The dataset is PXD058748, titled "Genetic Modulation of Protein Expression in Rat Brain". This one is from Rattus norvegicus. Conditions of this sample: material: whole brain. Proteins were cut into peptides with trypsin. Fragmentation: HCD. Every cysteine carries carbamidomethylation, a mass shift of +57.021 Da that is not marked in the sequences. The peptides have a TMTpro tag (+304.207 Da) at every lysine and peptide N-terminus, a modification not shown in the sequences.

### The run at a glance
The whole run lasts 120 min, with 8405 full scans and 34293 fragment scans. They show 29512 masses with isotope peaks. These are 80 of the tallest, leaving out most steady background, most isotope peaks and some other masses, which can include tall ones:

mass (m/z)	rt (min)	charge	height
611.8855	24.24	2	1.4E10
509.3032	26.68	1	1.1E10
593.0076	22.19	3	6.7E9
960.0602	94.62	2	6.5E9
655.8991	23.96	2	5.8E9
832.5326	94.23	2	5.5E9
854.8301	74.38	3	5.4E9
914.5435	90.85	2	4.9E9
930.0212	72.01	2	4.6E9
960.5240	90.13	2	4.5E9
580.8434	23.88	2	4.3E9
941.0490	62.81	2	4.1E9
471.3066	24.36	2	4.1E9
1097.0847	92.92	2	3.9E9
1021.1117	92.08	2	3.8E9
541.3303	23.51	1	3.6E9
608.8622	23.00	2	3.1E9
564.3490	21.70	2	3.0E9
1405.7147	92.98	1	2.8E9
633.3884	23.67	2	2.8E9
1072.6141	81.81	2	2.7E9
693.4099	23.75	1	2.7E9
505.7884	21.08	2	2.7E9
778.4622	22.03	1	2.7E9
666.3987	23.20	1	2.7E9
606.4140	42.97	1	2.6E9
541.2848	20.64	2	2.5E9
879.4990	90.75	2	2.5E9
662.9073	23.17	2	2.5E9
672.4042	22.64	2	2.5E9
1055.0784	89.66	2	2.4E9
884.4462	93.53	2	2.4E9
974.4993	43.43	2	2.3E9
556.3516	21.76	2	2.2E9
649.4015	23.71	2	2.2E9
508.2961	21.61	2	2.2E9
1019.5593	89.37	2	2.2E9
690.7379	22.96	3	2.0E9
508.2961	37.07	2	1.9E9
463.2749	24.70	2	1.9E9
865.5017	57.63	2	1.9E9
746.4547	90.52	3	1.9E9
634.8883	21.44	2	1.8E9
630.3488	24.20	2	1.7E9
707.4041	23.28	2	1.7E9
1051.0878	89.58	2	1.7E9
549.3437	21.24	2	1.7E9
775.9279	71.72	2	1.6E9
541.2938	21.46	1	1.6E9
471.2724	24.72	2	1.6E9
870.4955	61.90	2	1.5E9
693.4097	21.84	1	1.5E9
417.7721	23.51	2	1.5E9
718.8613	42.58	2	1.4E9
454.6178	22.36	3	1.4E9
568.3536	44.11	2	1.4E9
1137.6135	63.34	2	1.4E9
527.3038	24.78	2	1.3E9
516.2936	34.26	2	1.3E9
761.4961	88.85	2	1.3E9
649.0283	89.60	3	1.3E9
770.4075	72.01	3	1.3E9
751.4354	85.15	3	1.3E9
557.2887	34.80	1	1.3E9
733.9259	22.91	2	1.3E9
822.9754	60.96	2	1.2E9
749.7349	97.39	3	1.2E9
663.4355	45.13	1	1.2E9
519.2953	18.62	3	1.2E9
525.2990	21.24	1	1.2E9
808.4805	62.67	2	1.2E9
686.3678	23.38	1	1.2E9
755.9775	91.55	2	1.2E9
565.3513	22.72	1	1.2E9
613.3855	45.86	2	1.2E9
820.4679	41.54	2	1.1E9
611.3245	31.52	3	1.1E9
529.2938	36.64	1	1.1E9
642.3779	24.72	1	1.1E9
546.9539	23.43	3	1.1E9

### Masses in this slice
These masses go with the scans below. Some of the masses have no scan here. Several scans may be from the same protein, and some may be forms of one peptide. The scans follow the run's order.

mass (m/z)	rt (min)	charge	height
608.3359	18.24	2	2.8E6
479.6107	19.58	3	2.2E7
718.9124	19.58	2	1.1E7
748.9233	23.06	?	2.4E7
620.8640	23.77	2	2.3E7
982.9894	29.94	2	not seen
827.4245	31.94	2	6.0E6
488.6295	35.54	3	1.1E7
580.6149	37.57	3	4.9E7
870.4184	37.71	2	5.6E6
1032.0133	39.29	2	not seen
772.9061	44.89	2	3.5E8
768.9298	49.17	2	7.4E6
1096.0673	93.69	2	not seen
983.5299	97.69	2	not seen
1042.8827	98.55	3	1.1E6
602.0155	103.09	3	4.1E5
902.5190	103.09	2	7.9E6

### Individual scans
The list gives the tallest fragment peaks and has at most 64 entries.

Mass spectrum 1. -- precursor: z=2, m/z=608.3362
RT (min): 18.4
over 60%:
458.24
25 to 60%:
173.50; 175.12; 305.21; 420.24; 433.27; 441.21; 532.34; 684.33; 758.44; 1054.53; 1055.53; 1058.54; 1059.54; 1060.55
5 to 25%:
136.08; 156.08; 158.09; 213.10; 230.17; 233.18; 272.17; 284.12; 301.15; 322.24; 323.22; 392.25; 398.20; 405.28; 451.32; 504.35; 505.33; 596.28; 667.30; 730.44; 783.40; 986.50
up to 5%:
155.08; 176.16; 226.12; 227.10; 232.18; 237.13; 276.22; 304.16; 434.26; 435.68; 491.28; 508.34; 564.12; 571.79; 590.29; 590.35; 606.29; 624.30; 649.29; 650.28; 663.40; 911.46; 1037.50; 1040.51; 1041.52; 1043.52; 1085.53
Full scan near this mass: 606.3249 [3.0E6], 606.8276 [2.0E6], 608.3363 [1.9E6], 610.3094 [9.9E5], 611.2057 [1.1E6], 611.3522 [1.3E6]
Possible sequences: {"QVPEPGER": 0.90}
Labelled peaks:
175.12,y_1+
304.16,y_2+
458.24,y_4+
684.33,y_6+
783.40,y_7+
433.27,b_1+
532.34,b_2+
758.44,b_4+
158.09,y_1-NH3+
441.21,y_4-NH3+
667.30,y_6-NH3+
405.28,a_1+
504.35,a_2+
730.44,a_4+
155.08,int PG
227.10,int PE
284.12,int EPG
305.21,whole tag

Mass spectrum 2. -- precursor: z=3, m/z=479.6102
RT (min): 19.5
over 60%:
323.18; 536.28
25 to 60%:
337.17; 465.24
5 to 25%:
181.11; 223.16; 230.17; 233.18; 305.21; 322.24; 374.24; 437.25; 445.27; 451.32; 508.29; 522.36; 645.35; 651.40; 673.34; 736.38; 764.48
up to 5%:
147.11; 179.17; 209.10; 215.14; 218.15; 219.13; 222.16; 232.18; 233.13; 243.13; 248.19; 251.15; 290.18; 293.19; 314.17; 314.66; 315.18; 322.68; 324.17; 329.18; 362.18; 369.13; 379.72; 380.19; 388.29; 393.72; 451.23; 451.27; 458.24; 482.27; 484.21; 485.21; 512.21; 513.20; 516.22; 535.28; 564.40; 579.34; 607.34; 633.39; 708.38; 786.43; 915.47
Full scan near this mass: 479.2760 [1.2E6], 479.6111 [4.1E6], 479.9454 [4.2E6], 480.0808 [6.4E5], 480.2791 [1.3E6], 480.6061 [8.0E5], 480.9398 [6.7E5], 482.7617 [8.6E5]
Possible sequences: {"CAHIEAK": 0.99}
Labelled peaks:
451.32,y_1+
522.36,y_2+
651.40,y_3+
764.48,y_4+
451.27,y_5++
465.24,b_1+
536.28,b_2+
673.34,b_3+
337.17,b_3++
786.43,b_4+
393.72,b_4++
915.47,b_5+
458.24,b_5++
633.39,y_3-H2O+
374.24,y_4-NH3++
437.25,a_1+
508.29,a_2+
645.35,a_3+
181.11,int AH-CO
209.10,int AH
215.14,int IE-CO
223.16,int HI-CO
243.13,int IE
251.15,int HI
314.17,int IEA
362.18,int HIE-H2O
380.19,int HIE
451.23,int AHIE
305.21,whole tag

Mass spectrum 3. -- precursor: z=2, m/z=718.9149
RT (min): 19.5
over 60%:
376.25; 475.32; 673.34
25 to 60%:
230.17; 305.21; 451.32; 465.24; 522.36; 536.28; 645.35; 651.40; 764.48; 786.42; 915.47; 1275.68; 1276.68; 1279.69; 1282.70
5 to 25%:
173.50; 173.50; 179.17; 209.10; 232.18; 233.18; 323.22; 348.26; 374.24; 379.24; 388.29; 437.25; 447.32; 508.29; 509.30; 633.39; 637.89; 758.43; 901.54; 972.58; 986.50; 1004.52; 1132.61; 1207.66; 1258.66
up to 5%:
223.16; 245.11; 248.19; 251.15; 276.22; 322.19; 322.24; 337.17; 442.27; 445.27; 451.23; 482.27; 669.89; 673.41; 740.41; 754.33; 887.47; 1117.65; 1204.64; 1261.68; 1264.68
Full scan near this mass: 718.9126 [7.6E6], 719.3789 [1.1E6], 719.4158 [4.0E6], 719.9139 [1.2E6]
Same neutral mass as scan 2, at another charge and at about the same time. Shared peaks include scan 2's b_2+, b_3+, b_4+, b_5+, y_1+, y_2+, y_3+ and y_4+.
Possible sequences: {"CAHIEAK": 0.99}
Labelled peaks:
451.32,y_1+
522.36,y_2+
651.40,y_3+
764.48,y_4+
901.54,y_5+
972.58,y_6+
465.24,b_1+
536.28,b_2+
673.34,b_3+
786.42,b_4+
915.47,b_5+
986.50,b_6+
633.39,y_3-H2O+
374.24,y_4-NH3++
442.27,y_5-H2O++
437.25,a_1+
508.29,a_2+
645.35,a_3+
758.43,a_4+
887.47,a_5+
209.10,int AH
223.16,int HI-CO
251.15,int HI
322.19,int AHI
451.23,int AHIE
305.21,whole tag

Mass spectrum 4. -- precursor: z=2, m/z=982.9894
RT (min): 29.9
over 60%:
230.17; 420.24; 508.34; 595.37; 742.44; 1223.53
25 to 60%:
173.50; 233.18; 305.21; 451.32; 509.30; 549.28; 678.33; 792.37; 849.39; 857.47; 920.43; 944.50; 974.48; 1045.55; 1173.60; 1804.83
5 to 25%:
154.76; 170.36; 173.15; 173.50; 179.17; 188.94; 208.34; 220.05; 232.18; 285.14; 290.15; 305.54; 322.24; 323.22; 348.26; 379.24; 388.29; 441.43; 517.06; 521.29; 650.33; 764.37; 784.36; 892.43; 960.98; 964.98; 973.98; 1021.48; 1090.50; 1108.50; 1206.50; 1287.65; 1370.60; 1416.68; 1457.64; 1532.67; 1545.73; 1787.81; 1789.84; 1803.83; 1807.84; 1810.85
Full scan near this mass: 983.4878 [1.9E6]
Possible sequences: {"DEENGATSDFSGK": 0.99}
Labelled peaks:
451.32,y_1+
508.34,y_2+
595.37,y_3+
742.44,y_4+
857.47,y_5+
944.50,y_6+
1045.55,y_7+
1173.60,y_9+
1287.65,y_10+
1416.68,y_11+
1545.73,y_12+
420.24,b_1+
549.28,b_2+
678.33,b_3+
792.37,b_4+
849.39,b_5+
920.43,b_6+
1021.48,b_7+
1108.50,b_8+
1223.53,b_9+
1370.60,b_10+
1457.64,b_11+
1090.50,b_8-H2O+
1206.50,b_9-NH3+
521.29,a_2+
650.33,a_3+
764.37,a_4+
892.43,a_6+
973.98,precursor-H2O++
974.48,precursor-NH3++
305.21,whole tag

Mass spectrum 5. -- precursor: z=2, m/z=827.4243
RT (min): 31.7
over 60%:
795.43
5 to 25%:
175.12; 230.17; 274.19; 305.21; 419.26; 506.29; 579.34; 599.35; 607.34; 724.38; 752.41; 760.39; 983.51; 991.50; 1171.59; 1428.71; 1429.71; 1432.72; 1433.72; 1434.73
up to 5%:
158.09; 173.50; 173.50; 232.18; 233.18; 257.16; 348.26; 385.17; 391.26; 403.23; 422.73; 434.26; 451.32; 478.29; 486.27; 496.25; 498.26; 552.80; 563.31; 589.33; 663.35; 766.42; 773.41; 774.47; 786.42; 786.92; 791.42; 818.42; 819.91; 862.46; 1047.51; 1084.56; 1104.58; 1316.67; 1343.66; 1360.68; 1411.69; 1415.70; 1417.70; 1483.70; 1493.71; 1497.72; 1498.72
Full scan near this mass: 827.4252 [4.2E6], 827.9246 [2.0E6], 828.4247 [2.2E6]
Possible sequences: {"NSTPSAELM(ox)EVR": 0.99}
Labelled peaks:
175.12,y_1+
274.19,y_2+
403.23,y_3+
663.35,y_5+
1047.51,y_9+
419.26,b_1+
506.29,b_2+
607.34,b_3+
791.42,b_5+
862.46,b_6+
991.50,b_7+
1104.58,b_8+
158.09,y_1-NH3+
257.16,y_2-NH3+
486.27,y_4-CH4SO+
599.35,y_5-CH4SO+
983.51,y_9-CH4SO+
1084.56,y_10-CH4SO+
1171.59,y_11-CH4SO+
589.33,b_3-H2O+
773.41,b_5-H2O+
1316.67,b_10-CH4SO+
391.26,a_1+
478.29,a_2+
579.34,a_3+
795.43,precursor-CH4SO++
818.42,precursor-H2O++
385.17,int PSAE
498.26,int PSAEL
305.21,whole tag

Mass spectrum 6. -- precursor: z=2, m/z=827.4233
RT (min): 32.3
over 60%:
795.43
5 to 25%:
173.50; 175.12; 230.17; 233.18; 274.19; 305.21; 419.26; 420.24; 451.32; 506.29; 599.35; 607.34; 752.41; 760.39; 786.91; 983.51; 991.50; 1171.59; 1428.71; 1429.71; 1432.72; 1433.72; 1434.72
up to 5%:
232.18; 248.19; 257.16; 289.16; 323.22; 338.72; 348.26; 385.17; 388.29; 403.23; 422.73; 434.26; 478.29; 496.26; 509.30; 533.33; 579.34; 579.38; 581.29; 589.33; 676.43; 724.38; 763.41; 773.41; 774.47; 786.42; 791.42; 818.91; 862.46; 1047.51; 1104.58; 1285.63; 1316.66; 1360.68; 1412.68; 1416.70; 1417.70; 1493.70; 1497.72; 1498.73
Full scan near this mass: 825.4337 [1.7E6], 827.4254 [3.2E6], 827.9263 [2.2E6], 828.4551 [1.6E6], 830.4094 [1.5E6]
Same precursor as scan 5. The peaks in common include that scan's b_5+, b_6+, b_7+, b_8+, y_1+, y_2+, y_3+ and y_9+.
Possible sequences: {"NSTPSAELM(ox)EVR": 0.99}
Labelled peaks:
175.12,y_1+
274.19,y_2+
403.23,y_3+
1047.51,y_9+
419.26,b_1+
506.29,b_2+
607.34,b_3+
791.42,b_5+
862.46,b_6+
991.50,b_7+
1104.58,b_8+
257.16,y_2-NH3+
599.35,y_5-CH4SO+
983.51,y_9-CH4SO+
1171.59,y_11-CH4SO+
589.33,b_3-H2O+
773.41,b_5-H2O+
1316.66,b_10-CH4SO+
478.29,a_2+
579.34,a_3+
795.43,precursor-CH4SO++
818.91,precursor-NH3++
385.17,int PSAE
305.21,whole tag

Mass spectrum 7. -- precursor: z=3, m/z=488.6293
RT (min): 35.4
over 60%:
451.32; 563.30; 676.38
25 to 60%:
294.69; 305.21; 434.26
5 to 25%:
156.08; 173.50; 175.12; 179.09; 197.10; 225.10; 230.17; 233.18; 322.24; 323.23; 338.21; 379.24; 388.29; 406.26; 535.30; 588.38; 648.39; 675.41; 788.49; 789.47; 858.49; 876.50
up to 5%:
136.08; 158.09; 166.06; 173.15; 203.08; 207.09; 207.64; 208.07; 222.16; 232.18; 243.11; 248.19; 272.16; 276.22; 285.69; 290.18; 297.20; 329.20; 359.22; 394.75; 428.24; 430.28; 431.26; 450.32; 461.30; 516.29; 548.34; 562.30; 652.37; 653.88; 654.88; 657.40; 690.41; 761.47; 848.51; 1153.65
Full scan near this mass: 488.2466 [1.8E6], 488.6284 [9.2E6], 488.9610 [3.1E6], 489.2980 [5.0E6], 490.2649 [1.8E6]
Possible sequences: {"EELLSHK": 0.99}
Labelled peaks:
451.32,y_1+
588.38,y_2+
294.69,y_2++
675.41,y_3+
338.21,y_3++
788.49,y_4+
394.75,y_4++
434.26,b_1+
563.30,b_2+
676.38,b_3+
789.47,b_4+
876.50,b_5+
657.40,y_3-H2O+
329.20,y_3-H2O++
858.49,b_5-H2O+
406.26,a_1+
535.30,a_2+
648.39,a_3+
761.47,a_4+
848.51,a_5+
197.10,int SH-CO
207.09,int SH-H2O
225.10,int SH
305.21,whole tag

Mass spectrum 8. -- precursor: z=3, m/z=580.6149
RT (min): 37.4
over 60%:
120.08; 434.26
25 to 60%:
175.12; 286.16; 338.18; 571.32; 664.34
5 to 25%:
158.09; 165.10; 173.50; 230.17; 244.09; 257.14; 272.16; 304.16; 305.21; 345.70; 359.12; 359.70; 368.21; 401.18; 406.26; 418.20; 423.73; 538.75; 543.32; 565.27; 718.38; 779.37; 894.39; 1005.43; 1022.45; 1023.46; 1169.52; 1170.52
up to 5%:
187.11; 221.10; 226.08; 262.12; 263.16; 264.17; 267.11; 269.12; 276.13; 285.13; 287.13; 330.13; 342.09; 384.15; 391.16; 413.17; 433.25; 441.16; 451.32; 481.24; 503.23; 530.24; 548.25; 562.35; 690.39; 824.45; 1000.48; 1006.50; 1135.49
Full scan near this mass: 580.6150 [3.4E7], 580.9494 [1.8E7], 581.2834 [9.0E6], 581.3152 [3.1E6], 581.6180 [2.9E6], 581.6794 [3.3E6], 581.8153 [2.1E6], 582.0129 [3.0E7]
Possible sequences: {"EHFQDDVFNER": 0.99}
Labelled peaks:
175.12,y_1+
304.16,y_2+
418.20,y_3+
565.27,y_4+
664.34,y_5+
779.37,y_6+
894.39,y_7+
1022.45,y_8+
1169.52,y_9+
434.26,b_1+
571.32,b_2+
286.16,b_2++
718.38,b_3+
359.70,b_3++
423.73,b_4++
481.24,b_5++
538.75,b_6++
158.09,y_1-NH3+
287.13,y_2-NH3+
401.18,y_3-NH3+
548.25,y_4-NH3+
1005.43,y_8-NH3+
530.24,b_6-NH3++
406.26,a_1+
543.32,a_2+
690.39,a_3+
244.09,int QD
257.14,int HF-CO
262.12,int FN
276.13,int FQ
285.13,int HF
330.13,int DDV
359.12,int QDD
391.16,int FQD
120.08,imm(F)
305.21,whole tag
1023.46,y_8+ isotope
1170.52,y_9+ isotope

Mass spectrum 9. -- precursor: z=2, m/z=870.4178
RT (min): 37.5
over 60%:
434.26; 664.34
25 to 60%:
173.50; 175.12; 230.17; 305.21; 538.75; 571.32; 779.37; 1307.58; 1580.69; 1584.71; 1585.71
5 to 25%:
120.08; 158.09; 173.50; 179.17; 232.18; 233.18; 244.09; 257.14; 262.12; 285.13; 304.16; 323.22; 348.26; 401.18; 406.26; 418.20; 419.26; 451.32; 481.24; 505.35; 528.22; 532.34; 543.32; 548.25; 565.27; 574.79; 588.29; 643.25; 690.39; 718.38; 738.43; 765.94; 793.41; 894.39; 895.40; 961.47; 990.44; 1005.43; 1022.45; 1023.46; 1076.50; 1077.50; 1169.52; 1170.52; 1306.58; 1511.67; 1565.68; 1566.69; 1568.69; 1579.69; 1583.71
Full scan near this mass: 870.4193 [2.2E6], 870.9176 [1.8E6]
The same neutral mass as scan 8, in a different charge state and at about the same time. Recurring here: scan 8's y_2+, y_3+, y_4+, y_5+, y_6+, y_7+, y_8+ and y_9+.
Possible sequences: {"EHFQDDVFNER": 0.99}
Labelled peaks:
175.12,y_1+
304.16,y_2+
418.20,y_3+
565.27,y_4+
664.34,y_5+
779.37,y_6+
894.39,y_7+
1022.45,y_8+
1169.52,y_9+
1306.58,y_10+
434.26,b_1+
571.32,b_2+
718.38,b_3+
961.47,b_5+
481.24,b_5++
1076.50,b_6+
538.75,b_6++
588.29,b_7++
158.09,y_1-NH3+
401.18,y_3-NH3+
548.25,y_4-NH3+
1005.43,y_8-NH3+
406.26,a_1+
543.32,a_2+
690.39,a_3+
244.09,int QD
257.14,int HF-CO
262.12,int FN
285.13,int HF
528.22,int HFQD
120.08,imm(F)
305.21,whole tag
1023.46,y_8+ isotope
1170.52,y_9+ isotope

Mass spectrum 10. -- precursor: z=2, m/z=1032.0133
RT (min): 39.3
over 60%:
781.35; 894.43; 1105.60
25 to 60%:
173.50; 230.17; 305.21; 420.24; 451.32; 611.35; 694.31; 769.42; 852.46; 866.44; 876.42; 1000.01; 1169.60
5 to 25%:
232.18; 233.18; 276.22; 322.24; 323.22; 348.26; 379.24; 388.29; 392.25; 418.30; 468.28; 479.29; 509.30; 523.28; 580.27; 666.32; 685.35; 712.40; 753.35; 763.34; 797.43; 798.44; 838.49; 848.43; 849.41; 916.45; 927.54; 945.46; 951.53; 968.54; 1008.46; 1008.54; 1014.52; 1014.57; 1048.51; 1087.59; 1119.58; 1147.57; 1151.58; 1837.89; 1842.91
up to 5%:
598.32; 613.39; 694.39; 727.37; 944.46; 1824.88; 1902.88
Possible sequences: {"DCNSLPGVM(ox)GTCK": 0.99}
Labelled peaks:
451.32,y_1+
611.35,y_2+
712.40,y_3+
769.42,y_4+
916.45,y_5+
1169.60,y_8+
685.35,y_10++
420.24,b_1+
580.27,b_2+
694.31,b_3+
781.35,b_4+
894.43,b_5+
1048.51,b_7+
1147.57,b_8+
694.39,y_3-H2O+
852.46,y_5-CH4SO+
951.53,y_6-CH4SO+
1008.54,y_7-CH4SO+
1105.60,y_8-CH4SO+
1151.58,y_8-H2O+
763.34,b_4-H2O+
876.42,b_5-H2O+
392.25,a_1+
666.32,a_3+
753.35,a_4+
866.44,a_5+
1119.58,a_8+
1000.01,precursor-CH4SO++
305.21,whole tag

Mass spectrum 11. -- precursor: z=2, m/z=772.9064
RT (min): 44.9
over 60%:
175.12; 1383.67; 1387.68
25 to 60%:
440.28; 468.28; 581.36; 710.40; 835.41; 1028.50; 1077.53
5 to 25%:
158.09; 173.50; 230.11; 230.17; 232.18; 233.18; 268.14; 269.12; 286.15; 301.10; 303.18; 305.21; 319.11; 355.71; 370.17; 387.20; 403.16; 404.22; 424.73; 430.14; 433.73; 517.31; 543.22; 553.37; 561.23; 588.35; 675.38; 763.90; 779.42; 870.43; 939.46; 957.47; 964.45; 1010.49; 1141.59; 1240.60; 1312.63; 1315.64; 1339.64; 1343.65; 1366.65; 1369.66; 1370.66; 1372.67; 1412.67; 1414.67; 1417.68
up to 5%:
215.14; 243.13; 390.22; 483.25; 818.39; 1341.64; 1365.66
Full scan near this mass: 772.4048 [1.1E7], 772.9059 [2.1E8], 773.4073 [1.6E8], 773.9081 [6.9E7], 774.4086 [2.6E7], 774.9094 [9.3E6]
Possible sequences: {"YLECSALTQR": 0.99}
Labelled peaks:
175.12,y_1+
303.18,y_2+
404.22,y_3+
517.31,y_4+
588.35,y_5+
675.38,y_6+
835.41,y_7+
964.45,y_8+
1077.53,y_9+
468.28,b_1+
581.36,b_2+
710.40,b_3+
870.43,b_4+
957.47,b_5+
1028.50,b_6+
1141.59,b_7+
158.09,y_1-NH3+
286.15,y_2-NH3+
387.20,y_3-NH3+
818.39,y_7-NH3+
939.46,b_5-H2O+
1010.49,b_6-H2O+
440.28,a_1+
553.37,a_2+
763.90,precursor-H2O++
215.14,int LT
230.11,int TQ
243.13,int LE
301.10,int CSA-H2O
319.11,int CSA
403.16,int LEC
305.21,whole tag

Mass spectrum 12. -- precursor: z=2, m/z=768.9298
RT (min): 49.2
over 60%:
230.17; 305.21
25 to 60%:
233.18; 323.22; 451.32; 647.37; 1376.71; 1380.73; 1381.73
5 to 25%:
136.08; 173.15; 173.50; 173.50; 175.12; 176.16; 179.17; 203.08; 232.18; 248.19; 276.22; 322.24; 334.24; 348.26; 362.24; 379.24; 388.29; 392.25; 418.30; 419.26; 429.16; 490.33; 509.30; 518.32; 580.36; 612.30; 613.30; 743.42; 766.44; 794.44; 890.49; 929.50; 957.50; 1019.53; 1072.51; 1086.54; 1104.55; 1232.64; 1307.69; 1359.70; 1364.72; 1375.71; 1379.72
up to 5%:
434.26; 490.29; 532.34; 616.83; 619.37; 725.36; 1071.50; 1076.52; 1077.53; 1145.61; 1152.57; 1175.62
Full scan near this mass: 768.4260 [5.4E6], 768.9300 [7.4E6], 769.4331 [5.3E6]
Possible sequences: {"GGVEFYEK": 0.99}
Labelled peaks:
451.32,y_1+
580.36,y_2+
743.42,y_3+
890.49,y_4+
1019.53,y_5+
1175.62,y_7+
362.24,b_1+
419.26,b_2+
518.32,b_3+
647.37,b_4+
794.44,b_5+
957.50,b_6+
1086.54,b_7+
334.24,a_1+
490.33,a_3+
619.37,a_4+
766.44,a_5+
929.50,a_6+
136.08,imm(Y)
305.21,whole tag

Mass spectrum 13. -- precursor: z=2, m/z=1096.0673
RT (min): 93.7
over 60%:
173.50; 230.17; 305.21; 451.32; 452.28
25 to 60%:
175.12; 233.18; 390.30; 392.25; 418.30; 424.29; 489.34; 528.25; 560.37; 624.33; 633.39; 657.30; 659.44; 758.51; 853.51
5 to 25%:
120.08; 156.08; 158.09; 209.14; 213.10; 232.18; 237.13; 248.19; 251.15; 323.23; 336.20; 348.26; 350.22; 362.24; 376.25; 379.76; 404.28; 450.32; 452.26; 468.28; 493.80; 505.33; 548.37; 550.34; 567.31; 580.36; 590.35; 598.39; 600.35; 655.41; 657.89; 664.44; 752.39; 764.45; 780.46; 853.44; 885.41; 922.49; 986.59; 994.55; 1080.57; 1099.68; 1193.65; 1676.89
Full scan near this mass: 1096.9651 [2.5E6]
Possible sequences: {"GFDQTINLILDESHER": 0.99}
Labelled peaks:
175.12,y_1+
528.25,y_4+
657.30,y_5+
885.41,y_7+
362.24,b_1+
624.33,b_3+
752.39,b_4+
853.44,b_5+
1080.57,b_7+
1193.65,b_8+
158.09,y_1-NH3+
120.08,imm(F)
305.21,whole tag

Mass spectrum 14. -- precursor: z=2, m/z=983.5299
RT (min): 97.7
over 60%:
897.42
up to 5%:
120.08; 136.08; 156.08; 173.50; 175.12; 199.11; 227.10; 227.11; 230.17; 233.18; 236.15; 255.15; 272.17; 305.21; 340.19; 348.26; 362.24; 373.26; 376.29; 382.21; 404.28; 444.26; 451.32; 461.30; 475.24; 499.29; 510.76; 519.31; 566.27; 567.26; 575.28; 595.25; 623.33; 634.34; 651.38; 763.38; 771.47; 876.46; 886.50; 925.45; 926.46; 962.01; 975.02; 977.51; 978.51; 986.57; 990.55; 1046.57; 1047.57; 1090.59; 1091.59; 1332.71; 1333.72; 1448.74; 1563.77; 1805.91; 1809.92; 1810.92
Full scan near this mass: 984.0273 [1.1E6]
Possible sequences: {"VDDEILGFISEATPR": 0.99}
Labelled peaks:
175.12,y_1+
272.17,y_2+
444.26,y_4+
977.51,y_9+
1090.59,y_10+
1332.71,y_12+
404.28,b_1+
519.31,b_2+
634.34,b_3+
763.38,b_4+
876.46,b_5+
1046.57,b_7+
255.15,y_2-NH3+
376.29,a_1+
975.02,precursor-NH3++
120.08,imm(F)
305.21,whole tag
978.51,y_9+ isotope
1091.59,y_10+ isotope

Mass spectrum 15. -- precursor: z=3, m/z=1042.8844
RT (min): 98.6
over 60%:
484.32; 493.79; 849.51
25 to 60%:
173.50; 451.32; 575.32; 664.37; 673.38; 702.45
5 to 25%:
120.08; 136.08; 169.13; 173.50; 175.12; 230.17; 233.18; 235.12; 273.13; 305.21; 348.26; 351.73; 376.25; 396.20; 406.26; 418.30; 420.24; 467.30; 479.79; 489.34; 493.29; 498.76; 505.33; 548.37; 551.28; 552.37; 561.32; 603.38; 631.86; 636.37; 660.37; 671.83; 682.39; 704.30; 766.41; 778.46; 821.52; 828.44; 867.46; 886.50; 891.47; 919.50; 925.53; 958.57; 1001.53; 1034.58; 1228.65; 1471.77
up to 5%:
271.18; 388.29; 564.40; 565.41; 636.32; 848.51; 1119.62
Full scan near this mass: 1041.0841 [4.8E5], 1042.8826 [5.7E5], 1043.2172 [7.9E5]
Possible sequences: {"ALNVFHYLTYEGSVNLDSISDPVLR": 0.99}
Labelled peaks:
175.12,y_1+
484.32,y_4+
886.50,y_8+
1001.53,y_9+
1228.65,y_11+
664.37,y_12++
1471.77,y_14+
376.25,b_1+
489.34,b_2+
603.38,b_3+
702.45,b_4+
849.51,b_5+
493.79,b_6++
575.32,b_7++
631.86,b_8++
682.39,b_9++
828.44,b_11++
271.18,y_2-NH3+
467.30,y_4-NH3+
673.38,b_9-H2O++
891.47,b_13-H2O++
348.26,a_1+
821.52,a_5+
120.08,imm(F)
136.08,imm(Y)
305.21,whole tag

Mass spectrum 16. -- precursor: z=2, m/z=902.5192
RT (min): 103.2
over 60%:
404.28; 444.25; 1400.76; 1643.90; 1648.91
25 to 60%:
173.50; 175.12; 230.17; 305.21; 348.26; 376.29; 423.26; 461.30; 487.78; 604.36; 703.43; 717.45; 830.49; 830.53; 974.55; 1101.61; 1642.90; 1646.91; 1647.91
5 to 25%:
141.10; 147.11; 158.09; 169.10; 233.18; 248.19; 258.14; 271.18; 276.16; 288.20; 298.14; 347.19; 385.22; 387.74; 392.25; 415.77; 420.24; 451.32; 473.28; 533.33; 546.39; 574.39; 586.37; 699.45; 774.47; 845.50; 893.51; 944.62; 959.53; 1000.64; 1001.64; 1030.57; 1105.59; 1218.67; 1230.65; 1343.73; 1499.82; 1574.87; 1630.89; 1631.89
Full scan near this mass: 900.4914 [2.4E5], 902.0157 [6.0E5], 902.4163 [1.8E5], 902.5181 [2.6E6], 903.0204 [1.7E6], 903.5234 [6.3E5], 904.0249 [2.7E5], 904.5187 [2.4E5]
Possible sequences: {"VGIEAAEMLLANLR": 0.99}
Labelled peaks:
175.12,y_1+
288.20,y_2+
473.28,y_4+
586.37,y_5+
699.45,y_6+
830.49,y_7+
959.53,y_8+
1030.57,y_9+
1101.61,y_10+
1230.65,y_11+
1343.73,y_12+
1400.76,y_13+
404.28,b_1+
461.30,b_2+
574.39,b_3+
703.43,b_4+
774.47,b_5+
845.50,b_6+
974.55,b_7+
1105.59,b_8+
1218.67,b_9+
158.09,y_1-NH3+
271.18,y_2-NH3+
385.22,y_3-NH3+
376.29,a_1+
546.39,a_3+
893.51,precursor-H2O++
305.21,whole tag

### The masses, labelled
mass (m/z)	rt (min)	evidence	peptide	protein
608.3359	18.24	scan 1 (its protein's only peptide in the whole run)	QVPEPGER	Adgrb2 (rests on one peptide)
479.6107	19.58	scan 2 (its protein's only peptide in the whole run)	CAHIEAK	Nap1l4 (rests on one peptide)
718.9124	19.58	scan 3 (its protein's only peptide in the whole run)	CAHIEAK	Nap1l4 (rests on one peptide)
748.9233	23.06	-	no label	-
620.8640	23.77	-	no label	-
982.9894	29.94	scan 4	DEENGATSDFSGK	Sacs
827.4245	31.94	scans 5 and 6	NSTPSAELM(ox)EVR	Nbea
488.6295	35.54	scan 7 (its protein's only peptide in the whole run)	EELLSHK	Fam171a1 (rests on one peptide)
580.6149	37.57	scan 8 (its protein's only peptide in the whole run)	EHFQDDVFNER	Nampt (rests on one peptide)
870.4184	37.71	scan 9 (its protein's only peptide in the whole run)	EHFQDDVFNER	Nampt (rests on one peptide)
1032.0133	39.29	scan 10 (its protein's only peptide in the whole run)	DCNSLPGVM(ox)GTCK	Epha4 (rests on one peptide)
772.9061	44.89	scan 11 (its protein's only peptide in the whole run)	YLECSALTQR	Rac1 (rests on one peptide)
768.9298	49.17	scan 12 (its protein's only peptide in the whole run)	GGVEFYEK	Tmem177 (rests on one peptide)
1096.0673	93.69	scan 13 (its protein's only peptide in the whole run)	GFDQTINLILDESHER	Lsm8 (rests on one peptide)
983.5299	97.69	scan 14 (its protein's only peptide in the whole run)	VDDEILGFISEATPR	Tmpo (rests on one peptide)
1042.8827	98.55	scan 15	ALNVFHYLTYEGSVNLDSISDPVLR	Nbea
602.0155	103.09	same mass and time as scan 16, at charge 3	VGIEAAEMLLANLR	Rtca
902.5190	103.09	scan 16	VGIEAAEMLLANLR	Rtca

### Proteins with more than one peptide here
- Scans 5, 6 and 15: 2 peptides of Neurobeachin (Nbea, A0A8I6AB61). These scans cover residues 846-857 and 2506-2530 of its 2938 residues.